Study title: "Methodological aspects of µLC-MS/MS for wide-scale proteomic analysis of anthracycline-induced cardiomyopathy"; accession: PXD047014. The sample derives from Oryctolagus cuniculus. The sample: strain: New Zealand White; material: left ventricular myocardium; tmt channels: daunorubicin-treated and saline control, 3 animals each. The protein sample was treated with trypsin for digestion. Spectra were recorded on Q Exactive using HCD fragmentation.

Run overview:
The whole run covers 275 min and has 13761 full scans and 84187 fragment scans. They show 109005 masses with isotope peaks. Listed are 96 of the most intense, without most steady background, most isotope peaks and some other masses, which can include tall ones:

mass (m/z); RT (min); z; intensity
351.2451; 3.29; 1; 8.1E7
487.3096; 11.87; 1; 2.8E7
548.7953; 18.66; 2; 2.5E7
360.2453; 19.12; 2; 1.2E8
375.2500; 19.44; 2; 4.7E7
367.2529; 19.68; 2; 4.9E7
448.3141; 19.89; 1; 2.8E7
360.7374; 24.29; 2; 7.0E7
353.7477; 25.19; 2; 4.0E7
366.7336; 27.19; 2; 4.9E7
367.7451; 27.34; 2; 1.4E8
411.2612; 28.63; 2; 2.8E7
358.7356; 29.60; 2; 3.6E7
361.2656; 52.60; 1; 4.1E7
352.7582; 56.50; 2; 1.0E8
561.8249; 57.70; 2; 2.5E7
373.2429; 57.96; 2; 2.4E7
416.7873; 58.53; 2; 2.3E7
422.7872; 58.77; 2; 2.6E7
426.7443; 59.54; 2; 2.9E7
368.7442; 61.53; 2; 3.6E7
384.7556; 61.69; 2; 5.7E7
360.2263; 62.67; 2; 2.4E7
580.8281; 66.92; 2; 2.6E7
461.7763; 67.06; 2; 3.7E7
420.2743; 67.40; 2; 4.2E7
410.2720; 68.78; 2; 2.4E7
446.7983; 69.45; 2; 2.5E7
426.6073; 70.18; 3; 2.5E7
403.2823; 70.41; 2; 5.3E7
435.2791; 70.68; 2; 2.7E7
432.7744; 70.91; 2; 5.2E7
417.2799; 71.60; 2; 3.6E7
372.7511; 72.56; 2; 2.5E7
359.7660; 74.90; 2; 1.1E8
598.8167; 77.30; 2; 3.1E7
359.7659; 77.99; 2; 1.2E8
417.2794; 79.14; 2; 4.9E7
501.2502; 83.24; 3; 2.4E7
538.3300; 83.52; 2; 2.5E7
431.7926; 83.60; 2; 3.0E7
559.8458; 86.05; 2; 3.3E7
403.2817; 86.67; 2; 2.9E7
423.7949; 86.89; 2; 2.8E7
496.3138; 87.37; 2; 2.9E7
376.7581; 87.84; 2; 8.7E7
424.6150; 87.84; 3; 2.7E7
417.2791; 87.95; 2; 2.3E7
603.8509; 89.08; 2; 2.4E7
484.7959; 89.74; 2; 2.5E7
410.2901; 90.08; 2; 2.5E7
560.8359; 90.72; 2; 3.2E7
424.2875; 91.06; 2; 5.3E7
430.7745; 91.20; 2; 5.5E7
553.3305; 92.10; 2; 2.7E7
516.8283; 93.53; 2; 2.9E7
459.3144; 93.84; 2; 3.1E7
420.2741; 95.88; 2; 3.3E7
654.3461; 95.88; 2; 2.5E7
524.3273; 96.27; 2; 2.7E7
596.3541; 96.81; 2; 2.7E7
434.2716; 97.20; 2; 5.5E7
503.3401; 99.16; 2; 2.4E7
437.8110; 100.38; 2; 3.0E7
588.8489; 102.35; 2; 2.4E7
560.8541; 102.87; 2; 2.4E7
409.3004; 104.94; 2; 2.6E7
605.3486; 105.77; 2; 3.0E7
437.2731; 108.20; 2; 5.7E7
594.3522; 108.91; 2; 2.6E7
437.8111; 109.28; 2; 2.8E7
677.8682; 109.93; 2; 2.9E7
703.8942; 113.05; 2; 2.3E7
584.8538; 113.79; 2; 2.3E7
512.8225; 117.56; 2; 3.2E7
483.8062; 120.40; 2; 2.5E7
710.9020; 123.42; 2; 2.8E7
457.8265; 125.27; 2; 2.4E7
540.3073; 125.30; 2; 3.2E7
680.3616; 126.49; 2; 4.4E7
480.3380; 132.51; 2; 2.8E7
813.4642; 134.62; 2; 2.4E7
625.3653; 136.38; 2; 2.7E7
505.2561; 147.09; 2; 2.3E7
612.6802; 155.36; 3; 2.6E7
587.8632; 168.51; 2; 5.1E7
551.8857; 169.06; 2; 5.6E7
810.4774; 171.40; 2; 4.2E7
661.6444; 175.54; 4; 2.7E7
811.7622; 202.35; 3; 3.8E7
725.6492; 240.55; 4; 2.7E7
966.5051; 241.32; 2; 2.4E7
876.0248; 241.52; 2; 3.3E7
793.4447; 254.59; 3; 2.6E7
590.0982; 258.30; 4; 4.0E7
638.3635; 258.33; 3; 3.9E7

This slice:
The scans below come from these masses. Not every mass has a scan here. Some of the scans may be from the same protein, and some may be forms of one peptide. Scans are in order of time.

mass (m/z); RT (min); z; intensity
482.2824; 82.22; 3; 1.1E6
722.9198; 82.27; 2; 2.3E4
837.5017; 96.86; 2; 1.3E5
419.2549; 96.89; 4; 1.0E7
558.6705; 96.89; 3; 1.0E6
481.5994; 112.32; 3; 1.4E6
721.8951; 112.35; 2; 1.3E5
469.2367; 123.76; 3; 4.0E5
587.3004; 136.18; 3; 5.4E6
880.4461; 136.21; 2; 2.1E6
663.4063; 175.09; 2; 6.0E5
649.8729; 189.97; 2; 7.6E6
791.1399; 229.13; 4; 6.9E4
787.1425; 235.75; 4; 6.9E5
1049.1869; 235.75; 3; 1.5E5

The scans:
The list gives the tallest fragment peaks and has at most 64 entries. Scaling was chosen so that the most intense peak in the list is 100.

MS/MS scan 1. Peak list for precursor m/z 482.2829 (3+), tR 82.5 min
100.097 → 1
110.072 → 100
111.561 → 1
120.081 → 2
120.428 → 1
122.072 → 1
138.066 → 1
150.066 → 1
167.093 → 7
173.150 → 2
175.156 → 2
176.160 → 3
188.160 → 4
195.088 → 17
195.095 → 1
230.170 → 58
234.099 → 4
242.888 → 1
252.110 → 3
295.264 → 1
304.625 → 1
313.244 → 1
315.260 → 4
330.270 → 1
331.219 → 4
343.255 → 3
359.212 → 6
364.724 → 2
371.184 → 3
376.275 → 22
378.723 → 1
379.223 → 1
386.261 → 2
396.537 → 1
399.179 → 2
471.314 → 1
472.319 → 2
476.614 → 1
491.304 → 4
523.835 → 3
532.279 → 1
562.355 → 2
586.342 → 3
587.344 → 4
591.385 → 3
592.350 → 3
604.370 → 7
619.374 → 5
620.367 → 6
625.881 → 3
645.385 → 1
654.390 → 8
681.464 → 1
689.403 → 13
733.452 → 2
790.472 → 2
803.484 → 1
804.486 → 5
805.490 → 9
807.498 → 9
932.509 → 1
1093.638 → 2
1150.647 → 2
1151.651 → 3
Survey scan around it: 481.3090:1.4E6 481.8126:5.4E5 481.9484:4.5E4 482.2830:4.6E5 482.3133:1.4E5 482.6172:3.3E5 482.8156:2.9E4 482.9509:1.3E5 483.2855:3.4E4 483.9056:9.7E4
What each peak is: 376.28 y1 +K[TMT6plex], 491.30 y2 +D, 592.35 y3 +T, 689.40 y4 +P, 523.84 y5++ +K[TMT6plex], 625.88 y7++ +GF, 654.39 y8++ +G, 195.09 b2 +HG, 252.11 b3 +G, 399.18 b4 +F, 378.72 b5++ +K[TMT6plex], 645.39 y8-H2O++, 234.10 b3-H2O, 167.09 a2, 371.18 a4, 562.36 internal GFK[TMT6plex], 619.37 internal GGFK[TMT6plex], 110.07 immonium H, 120.08 immonium F, 230.17 cleaved tag
Possible sequences:
1) HGGFK[TMT6plex]PTDK[TMT6plex], probability 99%
Source protein: Creatine kinase M-type (CKM, P00563)

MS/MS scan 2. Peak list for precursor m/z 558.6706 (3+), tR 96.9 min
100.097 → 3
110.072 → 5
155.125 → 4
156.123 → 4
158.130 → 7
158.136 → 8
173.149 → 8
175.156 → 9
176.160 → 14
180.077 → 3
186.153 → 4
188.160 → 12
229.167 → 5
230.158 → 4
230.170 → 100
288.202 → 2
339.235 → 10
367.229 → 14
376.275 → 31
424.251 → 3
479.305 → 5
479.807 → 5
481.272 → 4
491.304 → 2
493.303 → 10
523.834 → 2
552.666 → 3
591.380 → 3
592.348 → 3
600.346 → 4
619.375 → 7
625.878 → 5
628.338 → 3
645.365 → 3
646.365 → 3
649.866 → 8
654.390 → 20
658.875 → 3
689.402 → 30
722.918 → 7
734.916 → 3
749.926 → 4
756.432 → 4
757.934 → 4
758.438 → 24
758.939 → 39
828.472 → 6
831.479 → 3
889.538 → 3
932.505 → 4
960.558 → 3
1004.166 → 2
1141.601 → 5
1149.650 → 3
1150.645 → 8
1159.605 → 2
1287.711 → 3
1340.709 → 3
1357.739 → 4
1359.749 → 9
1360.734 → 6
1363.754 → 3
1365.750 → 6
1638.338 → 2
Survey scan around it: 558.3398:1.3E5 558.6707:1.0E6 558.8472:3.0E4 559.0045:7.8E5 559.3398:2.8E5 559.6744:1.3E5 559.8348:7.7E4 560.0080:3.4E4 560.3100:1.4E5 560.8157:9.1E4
Compared with scan 1, this peptide measures about 229.16 Da heavier. Recurring here: that scan's y1, y2, y3, y4, y5++, y7++ and y8++. Shifted by that mass, divided by the ion's charge: scan 1's b2 to 424.25, b3 to 481.27, b4 to 628.34, b5++ to 493.30.
What each peak is: 376.28 y1 +K[TMT6plex], 491.30 y2 +D, 592.35 y3 +T, 689.40 y4 +P, 523.83 y5++ +K[TMT6plex], 625.88 y7++ +GF, 654.39 y8++ +G, 367.23 b1 +[TMT6plex]-H, 424.25 b2 +G, 481.27 b3 +G, 628.34 b4 +F, 493.30 b5++ +K[TMT6plex], 649.87 b8++ +PTD, 339.24 a1, 600.35 a4, 552.67 precursor-H2O+++, 619.38 internal GGFK[TMT6plex], 110.07 immonium H, 230.17 cleaved tag
Possible sequences:
1) [TMT6plex]-HGGFK[TMT6plex]PTDK[TMT6plex], probability 99%
Source protein: Creatine kinase M-type (CKM, P00563)

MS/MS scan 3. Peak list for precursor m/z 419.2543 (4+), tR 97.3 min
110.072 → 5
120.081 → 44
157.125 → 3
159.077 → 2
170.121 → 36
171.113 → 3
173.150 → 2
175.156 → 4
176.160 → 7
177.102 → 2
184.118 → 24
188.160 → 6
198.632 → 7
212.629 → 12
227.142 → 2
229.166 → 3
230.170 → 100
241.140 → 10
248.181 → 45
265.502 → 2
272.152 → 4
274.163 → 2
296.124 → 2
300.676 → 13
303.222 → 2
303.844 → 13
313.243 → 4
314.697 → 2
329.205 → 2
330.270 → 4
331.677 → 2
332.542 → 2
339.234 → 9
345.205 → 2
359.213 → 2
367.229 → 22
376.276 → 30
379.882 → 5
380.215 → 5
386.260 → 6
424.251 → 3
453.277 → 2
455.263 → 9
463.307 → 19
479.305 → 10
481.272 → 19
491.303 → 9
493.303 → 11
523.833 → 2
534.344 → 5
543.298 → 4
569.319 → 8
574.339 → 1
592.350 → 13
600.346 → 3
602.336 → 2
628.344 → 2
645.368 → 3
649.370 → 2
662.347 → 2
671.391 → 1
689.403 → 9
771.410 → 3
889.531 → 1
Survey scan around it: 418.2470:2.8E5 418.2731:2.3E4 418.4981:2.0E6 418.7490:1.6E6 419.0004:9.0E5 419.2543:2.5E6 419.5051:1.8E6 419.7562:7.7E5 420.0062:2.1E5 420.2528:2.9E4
The same neutral mass as scan 2, in a different charge state and at about the same time. Recurring here: scan 2's b3, b4, b5++, y1, y2, y3, y4 and y5++.
What each peak is: 376.28 y1 +K[TMT6plex], 491.30 y2 +D, 592.35 y3 +T, 689.40 y4 +P, 345.21 y4++, 523.83 y5++ +K[TMT6plex], 367.23 b1 +[TMT6plex]-H, 184.12 b1++, 424.25 b2 +G, 212.63 b2++, 481.27 b3 +G, 241.14 b3++, 628.34 b4 +F, 493.30 b5++ +K[TMT6plex], 329.21 b5+++, 574.34 y3-H2O, 671.39 y4-H2O, 339.23 a1, 453.28 a3, 600.35 a4, 110.07 immonium H, 120.08 immonium F, 230.17 cleaved tag
Possible sequences:
1) [TMT6plex]-HGGFK[TMT6plex]PTDK[TMT6plex], probability 99%
Source protein: Creatine kinase M-type (CKM, P00563)

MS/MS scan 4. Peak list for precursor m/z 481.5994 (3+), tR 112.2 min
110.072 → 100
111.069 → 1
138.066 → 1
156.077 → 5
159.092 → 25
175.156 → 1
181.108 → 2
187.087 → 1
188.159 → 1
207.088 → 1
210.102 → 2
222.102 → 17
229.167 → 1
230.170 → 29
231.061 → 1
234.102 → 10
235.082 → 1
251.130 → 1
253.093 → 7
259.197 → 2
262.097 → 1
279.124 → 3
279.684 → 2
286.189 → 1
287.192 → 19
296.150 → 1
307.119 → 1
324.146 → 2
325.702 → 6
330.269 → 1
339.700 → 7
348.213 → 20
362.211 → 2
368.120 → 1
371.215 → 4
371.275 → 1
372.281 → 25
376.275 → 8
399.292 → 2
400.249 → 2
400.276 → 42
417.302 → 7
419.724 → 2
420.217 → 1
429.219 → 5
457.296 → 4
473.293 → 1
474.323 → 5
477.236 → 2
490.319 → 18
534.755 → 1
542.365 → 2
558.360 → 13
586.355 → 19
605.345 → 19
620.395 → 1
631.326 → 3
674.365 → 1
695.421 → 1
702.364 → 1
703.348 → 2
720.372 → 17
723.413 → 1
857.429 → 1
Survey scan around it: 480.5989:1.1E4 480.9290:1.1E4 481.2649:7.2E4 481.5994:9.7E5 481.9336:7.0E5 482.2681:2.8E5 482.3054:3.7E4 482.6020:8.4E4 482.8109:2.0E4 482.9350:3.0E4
What each peak is: 376.28 y1 +K[TMT6plex], 490.32 y2 +N, 605.35 y3 +D, 720.37 y4 +N[Deamidated], 857.43 y5 +H, 429.22 y5++, 287.19 b1 +[TMT6plex]-G, 400.28 b2 +I, 586.36 b3 +W, 723.41 b4 +H, 362.21 b4++, 419.72 b5++ +N[Deamidated], 477.24 b6++ +D, 473.29 y2-NH3, 702.36 y4-H2O, 703.35 y4-NH3, 420.22 y5-H2O++, 259.20 a1, 372.28 a2, 558.36 a3, 695.42 a4, 231.06 internal N[Deamidated]D, 253.09 internal HN[Deamidated], 296.15 internal WH-CO, 324.15 internal WH, 368.12 internal HN[Deamidated]D, 110.07 immonium H, 159.09 immonium W, 230.17 cleaved tag
Possible sequences:
1) [TMT6plex]-GIWHN[Deamidated]DNK[TMT6plex], probability 99%
Source protein: Creatine kinase M-type (CKM, P00563) (or a close relative)

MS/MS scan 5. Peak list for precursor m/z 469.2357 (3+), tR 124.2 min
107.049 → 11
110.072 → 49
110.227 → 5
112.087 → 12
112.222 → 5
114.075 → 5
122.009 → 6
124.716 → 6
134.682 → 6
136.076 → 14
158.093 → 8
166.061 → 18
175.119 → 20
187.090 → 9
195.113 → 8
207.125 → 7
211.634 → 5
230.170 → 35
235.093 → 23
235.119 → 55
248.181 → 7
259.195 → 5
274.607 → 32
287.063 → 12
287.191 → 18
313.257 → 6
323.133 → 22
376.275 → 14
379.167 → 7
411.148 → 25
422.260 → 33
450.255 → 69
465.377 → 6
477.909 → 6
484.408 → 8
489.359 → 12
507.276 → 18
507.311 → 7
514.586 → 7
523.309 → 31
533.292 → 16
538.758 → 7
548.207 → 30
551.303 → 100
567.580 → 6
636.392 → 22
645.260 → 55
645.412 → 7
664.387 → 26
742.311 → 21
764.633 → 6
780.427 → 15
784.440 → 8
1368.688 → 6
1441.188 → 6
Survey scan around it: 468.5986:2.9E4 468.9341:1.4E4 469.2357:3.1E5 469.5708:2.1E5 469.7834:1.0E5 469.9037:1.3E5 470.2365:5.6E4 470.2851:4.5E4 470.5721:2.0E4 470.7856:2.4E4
What each peak is: 175.12 y1 +R, 411.15 y3 +C[Methylthio]S, 548.21 y4 +H, 274.61 y4++, 645.26 y5 +P, 323.13 y5++, 742.31 y6 +P, 287.19 b1 +[TMT6plex]-G, 450.26 b2 +Y, 551.30 b3 +T, 664.39 b4 +L, 158.09 y1-NH3, 533.29 b3-H2O, 259.20 a1, 422.26 a2, 523.31 a3, 636.39 a4, 195.11 internal PP, 207.13 internal PH-CO, 235.12 internal PH, 287.06 internal HC[Methylthio], 110.07 immonium H, 112.09 immonium R-NH3, 136.08 immonium Y, 230.17 cleaved tag
Possible sequences:
1) [TMT6plex]-GYTLPPHC[Methylthio]SR, probability 99%
Source protein: Creatine kinase M-type (CKM, P00563)

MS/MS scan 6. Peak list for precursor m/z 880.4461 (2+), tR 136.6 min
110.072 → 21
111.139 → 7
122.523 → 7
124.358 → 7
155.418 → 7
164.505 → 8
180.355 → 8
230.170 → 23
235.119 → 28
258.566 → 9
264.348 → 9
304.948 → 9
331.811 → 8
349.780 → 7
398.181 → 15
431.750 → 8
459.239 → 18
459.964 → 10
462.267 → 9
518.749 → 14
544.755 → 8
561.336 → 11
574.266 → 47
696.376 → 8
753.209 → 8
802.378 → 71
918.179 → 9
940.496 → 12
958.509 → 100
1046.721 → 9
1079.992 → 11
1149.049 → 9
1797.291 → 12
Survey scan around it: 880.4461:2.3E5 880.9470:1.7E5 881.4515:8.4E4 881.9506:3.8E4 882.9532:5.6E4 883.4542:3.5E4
What each peak is: 462.27 y4, 561.34 y5 +V, 958.51 y8 +PHY, 459.24 b3 +[TMT6plex]-GGD, 574.27 b4 +D, 802.38 b6 +LD, 518.75 b8++ +PH, 940.50 y8-H2O, 235.12 internal PH, 398.18 internal PHY, 110.07 immonium H, 230.17 cleaved tag
Possible sequences:
1) [TMT6plex]-GGDDLDPHYVLSSR, probability 90%
Source protein: Creatine kinase M-type (CKM, P00563)

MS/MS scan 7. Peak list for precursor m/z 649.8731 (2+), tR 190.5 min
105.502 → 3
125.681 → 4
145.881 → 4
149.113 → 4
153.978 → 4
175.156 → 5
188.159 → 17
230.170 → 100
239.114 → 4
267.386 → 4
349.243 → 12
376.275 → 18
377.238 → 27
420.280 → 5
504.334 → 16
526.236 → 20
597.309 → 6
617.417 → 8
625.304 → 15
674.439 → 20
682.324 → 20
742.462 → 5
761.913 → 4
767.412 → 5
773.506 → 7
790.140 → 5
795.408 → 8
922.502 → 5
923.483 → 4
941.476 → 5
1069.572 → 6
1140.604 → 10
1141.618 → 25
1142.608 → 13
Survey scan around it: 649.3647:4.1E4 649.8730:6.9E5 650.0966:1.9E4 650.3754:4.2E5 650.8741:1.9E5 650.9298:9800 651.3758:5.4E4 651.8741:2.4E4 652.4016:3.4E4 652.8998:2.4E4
What each peak is: 376.28 y1 +K[TMT6plex], 504.33 y2 +Q, 617.42 y3 +L, 674.44 y4 +G, 773.51 y5 +V, 922.50 y6 +C[Methylthio], 377.24 b1 +[TMT6plex]-F, 526.24 b2 +C[Methylthio], 625.30 b3 +V, 682.32 b4 +G, 795.41 b5 +L, 349.24 a1, 597.31 a3, 767.41 a5, 230.17 cleaved tag
Possible sequences:
1) [TMT6plex]-FC[Methylthio]VGLQK[TMT6plex], probability 99%
Source protein: Creatine kinase M-type (CKM, P00563)

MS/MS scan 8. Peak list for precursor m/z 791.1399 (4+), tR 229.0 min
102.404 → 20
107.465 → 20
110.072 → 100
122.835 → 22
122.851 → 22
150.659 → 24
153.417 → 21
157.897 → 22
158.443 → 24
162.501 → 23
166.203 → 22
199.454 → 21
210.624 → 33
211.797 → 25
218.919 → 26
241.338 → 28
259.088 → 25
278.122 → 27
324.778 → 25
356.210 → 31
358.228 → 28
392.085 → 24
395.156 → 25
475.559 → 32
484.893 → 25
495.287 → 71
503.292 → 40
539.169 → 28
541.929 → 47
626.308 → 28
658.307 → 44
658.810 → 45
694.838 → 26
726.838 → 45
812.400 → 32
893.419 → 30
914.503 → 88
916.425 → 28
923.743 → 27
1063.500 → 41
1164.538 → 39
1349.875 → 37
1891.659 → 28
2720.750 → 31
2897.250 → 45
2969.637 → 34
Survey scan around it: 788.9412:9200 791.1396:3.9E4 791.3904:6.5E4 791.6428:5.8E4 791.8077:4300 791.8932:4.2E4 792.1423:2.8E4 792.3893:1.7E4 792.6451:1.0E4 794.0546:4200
What each peak is: 503.29 y5, 914.50 y9, 1063.50 y10 +C[Methylthio], 1164.54 y11 +T, 358.23 b2 +[TMT6plex]-AG, 495.29 b3 +H, 658.31 b9++, 726.84 b10++ +H, 484.89 b10+++, 893.42 b13++ +LGY, 110.07 immonium H, 658.81 b9++ M+1
Possible sequences:
1) [TMT6plex]-AGHPFM[Oxidation]WNEHLGYVLTC[Methylthio]PSNLGTGLR, probability 90%
Source protein: Creatine kinase M-type (CKM, P00563)

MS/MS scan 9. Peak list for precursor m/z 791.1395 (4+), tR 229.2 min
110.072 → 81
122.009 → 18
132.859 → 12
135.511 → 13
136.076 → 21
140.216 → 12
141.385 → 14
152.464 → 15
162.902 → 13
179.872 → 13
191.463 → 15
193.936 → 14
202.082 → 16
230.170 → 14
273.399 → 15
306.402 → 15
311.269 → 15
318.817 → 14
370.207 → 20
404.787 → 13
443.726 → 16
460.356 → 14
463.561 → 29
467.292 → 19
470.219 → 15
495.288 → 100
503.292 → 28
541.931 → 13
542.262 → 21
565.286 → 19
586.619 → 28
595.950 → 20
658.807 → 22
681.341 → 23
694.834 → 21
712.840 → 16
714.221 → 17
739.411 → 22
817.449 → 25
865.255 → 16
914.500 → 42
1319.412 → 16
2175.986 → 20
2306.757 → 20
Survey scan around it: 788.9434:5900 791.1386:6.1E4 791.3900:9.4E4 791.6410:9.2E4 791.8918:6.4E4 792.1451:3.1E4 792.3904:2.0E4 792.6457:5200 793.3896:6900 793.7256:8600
Same precursor as scan 8 and at about the same time. The peaks in common include that scan's b3, y5 and y9.
What each peak is: 503.29 y5, 817.45 y8 +SNL, 914.50 y9 +P, 495.29 b3 +[TMT6plex]-AGH, 739.41 b5 +PF, 370.21 b5++, 443.73 b6++ +M[Oxidation], 595.95 b13+++, 467.29 a3, 202.08 internal SN, 110.07 immonium H, 136.08 immonium Y, 230.17 cleaved tag
Possible sequences:
1) [TMT6plex]-AGHPFM[Oxidation]WNEHLGYVLTC[Methylthio]PSNLGTGLR, probability 90%
Source protein: Creatine kinase M-type (CKM, P00563)

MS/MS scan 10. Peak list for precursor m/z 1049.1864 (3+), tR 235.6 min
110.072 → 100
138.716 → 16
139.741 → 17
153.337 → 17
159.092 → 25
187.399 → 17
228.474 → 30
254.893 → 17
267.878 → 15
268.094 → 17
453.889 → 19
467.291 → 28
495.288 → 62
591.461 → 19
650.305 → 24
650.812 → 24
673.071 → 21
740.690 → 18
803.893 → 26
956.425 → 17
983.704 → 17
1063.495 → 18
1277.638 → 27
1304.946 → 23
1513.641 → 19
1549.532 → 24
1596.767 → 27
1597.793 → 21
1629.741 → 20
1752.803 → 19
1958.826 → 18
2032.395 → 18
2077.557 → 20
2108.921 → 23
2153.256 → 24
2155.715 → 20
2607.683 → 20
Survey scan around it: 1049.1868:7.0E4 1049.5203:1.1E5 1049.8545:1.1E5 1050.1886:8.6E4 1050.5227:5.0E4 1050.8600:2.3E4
Compared with scan 8, this peptide measures about 15.99 Da lighter. The peaks in common include scan 8's b3 and y10. Moved by the same mass, divided by the ion's charge: that scan's b9++ to 650.31.
What each peak is: 1063.50 y10, 1277.64 y12 +LT, 1596.77 y15 +GYV, 495.29 b3 +[TMT6plex]-AGH, 650.31 b9++, 803.89 b12++ +HLG, 1752.80 b13-NH3, 467.29 a3, 110.07 immonium H, 159.09 immonium W, 650.81 b9++ M+1
Possible sequences:
1) [TMT6plex]-AGHPFMWNEHLGYVLTC[Methylthio]PSNLGTGLR, probability 60%
Source protein: Creatine kinase M-type (CKM, P00563), if the peptide is right

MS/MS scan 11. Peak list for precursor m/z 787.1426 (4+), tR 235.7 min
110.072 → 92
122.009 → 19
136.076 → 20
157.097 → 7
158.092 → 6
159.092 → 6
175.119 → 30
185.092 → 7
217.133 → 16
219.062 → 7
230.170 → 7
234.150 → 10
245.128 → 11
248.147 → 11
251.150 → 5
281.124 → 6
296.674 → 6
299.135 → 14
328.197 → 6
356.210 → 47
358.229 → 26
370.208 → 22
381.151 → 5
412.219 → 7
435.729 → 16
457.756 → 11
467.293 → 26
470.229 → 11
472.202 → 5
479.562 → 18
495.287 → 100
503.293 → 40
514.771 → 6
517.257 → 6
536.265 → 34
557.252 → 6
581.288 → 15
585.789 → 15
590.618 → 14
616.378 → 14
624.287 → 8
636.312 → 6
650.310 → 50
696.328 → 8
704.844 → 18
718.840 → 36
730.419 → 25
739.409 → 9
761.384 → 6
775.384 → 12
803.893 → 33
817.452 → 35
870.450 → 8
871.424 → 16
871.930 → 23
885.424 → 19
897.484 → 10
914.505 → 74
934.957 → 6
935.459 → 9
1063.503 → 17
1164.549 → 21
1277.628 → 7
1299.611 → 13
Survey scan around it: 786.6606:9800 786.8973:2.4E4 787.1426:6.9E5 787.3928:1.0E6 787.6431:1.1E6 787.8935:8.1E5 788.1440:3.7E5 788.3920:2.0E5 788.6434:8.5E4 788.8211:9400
Against scan 9, this peptide measures about 15.99 Da lighter. Recurring here: scan 9's b3, b5, b5++, y5, y8 and y9. Shifted by that mass, divided by the ion's charge: that scan's b6++ to 435.73, b13+++ to 590.62.
What each peak is: 175.12 y1 +R, 503.29 y5, 616.38 y6 +L, 730.42 y7 +N, 817.45 y8 +S, 914.51 y9 +P, 457.76 y9++, 1063.50 y10 +C[Methylthio], 1164.55 y11 +T, 1277.63 y12 +L, 358.23 b2 +[TMT6plex]-AG, 495.29 b3 +H, 248.15 b3++, 296.67 b4++ +P, 739.41 b5 +F, 370.21 b5++, 870.45 b6 +M, 435.73 b6++, 585.79 b8++ +WN, 1299.61 b9 +E, 650.31 b9++, 718.84 b10++ +H, 479.56 b10+++, 775.38 b11++ +L, 517.26 b11+++, 803.89 b12++ +G, 536.27 b12+++, 885.42 b13++ +Y, 590.62 b13+++, 934.96 b14++ +V, 158.09 y1-NH3, 328.20 y3-NH3, 897.48 y9-NH3, 761.38 y14-H2O++, 467.29 a3, 157.10 internal PS-CO, 185.09 internal PS, 217.13 internal PF-CO, 245.13 internal PF, 251.15 internal HL, 281.12 internal PSN-H2O, 299.14 internal PSN, 381.15 internal NEH, 412.22 internal PSNL, 110.07 immonium H, 136.08 immonium Y, 159.09 immonium W, 230.17 cleaved tag, 935.46 b14++ M+1
Possible sequences:
1) [TMT6plex]-AGHPFMWNEHLGYVLTC[Methylthio]PSNLGTGLR, probability 99%
Source protein: Creatine kinase M-type (CKM, P00563)

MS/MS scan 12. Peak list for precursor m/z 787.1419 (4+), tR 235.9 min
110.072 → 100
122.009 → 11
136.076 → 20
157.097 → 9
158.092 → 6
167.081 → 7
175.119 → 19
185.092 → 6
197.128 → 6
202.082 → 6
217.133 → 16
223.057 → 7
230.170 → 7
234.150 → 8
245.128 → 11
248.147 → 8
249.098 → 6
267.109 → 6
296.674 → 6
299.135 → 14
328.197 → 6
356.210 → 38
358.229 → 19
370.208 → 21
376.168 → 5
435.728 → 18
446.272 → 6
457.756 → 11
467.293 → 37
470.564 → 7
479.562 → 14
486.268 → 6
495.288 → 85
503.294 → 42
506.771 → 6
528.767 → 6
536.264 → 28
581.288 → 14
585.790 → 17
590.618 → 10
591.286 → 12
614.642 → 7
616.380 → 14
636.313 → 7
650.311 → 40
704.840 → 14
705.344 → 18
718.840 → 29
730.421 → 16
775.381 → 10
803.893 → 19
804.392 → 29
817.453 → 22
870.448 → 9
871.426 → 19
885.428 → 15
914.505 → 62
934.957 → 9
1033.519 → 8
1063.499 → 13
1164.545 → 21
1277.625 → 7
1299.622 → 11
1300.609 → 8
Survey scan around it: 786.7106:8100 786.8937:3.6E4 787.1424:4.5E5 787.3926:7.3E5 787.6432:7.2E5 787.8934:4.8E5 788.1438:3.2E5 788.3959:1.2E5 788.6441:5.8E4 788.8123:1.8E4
The same precursor as scan 11 and at about the same time. Recurring here: that scan's y6, y7, y8, y9, y9++, y10, y11 and y12.
What each peak is: 175.12 y1 +R, 446.27 y4 +TGL, 503.29 y5 +G, 616.38 y6 +L, 730.42 y7 +N, 817.45 y8 +S, 914.51 y9 +P, 457.76 y9++, 1063.50 y10 +C[Methylthio], 1164.55 y11 +T, 1277.63 y12 +L, 358.23 b2 +[TMT6plex]-AG, 495.29 b3 +H, 248.15 b3++, 296.67 b4++ +P, 370.21 b5++ +F, 870.45 b6 +M, 435.73 b6++, 528.77 b7++ +W, 585.79 b8++ +N, 1299.62 b9 +E, 650.31 b9++, 718.84 b10++ +H, 479.56 b10+++, 775.38 b11++ +L, 803.89 b12++ +G, 536.26 b12+++, 885.43 b13++ +Y, 590.62 b13+++, 934.96 b14++ +V, 158.09 y1-NH3, 328.20 y3-NH3, 486.27 y5-NH3, 1033.52 b16-NH3++, 467.29 a3, 157.10 internal PS-CO, 167.08 internal PS-H2O, 185.09 internal PS, 202.08 internal SN, 217.13 internal PF-CO, 245.13 internal PF, 249.10 internal EH-H2O, 267.11 internal EH, 299.14 internal PSN, 376.17 internal PFM, 110.07 immonium H, 136.08 immonium Y, 230.17 cleaved tag, 804.39 b12++ M+1
Possible sequences:
1) [TMT6plex]-AGHPFMWNEHLGYVLTC[Methylthio]PSNLGTGLR, probability 99%
Source protein: Creatine kinase M-type (CKM, P00563)

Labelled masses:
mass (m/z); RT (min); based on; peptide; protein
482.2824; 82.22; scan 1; HGGFK[TMT6plex]PTDK[TMT6plex]; CKM
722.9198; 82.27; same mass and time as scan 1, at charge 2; HGGFK[TMT6plex]PTDK[TMT6plex]; CKM
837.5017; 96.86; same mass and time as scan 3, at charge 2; [TMT6plex]-HGGFK[TMT6plex]PTDK[TMT6plex]; CKM
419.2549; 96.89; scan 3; [TMT6plex]-HGGFK[TMT6plex]PTDK[TMT6plex]; CKM
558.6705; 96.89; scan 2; [TMT6plex]-HGGFK[TMT6plex]PTDK[TMT6plex]; CKM
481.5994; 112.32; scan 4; [TMT6plex]-GIWHN[Deamidated]DNK[TMT6plex]; CKM (or a close relative)
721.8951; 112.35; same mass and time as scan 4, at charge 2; [TMT6plex]-GIWHN[Deamidated]DNK[TMT6plex]; CKM (or a close relative)
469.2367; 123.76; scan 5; [TMT6plex]-GYTLPPHC[Methylthio]SR; CKM
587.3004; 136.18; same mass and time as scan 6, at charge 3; [TMT6plex]-GGDDLDPHYVLSSR; CKM
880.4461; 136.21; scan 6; [TMT6plex]-GGDDLDPHYVLSSR; CKM
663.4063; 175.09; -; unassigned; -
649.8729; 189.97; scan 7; [TMT6plex]-FC[Methylthio]VGLQK[TMT6plex]; CKM
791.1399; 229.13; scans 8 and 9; [TMT6plex]-AGHPFM[Oxidation]WNEHLGYVLTC[Methylthio]PSNLGTGLR; CKM
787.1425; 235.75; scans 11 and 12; [TMT6plex]-AGHPFMWNEHLGYVLTC[Methylthio]PSNLGTGLR; CKM
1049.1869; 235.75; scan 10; [TMT6plex]-AGHPFMWNEHLGYVLTC[Methylthio]PSNLGTGLR (uncertain); CKM, if the peptide is right

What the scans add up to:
- Scans 1, 2, 3, 4, 5, 6, 7, 8, 9, 11 and 12: 6 peptides of Creatine kinase M-type (CKM, P00563). These scans cover residues 97-105, 117-130, 139-148, 216-223, 253-259 and 267-292 of its 381 residues. 1 of the peptides could also come from a close relative. Scan 10 may belong here too.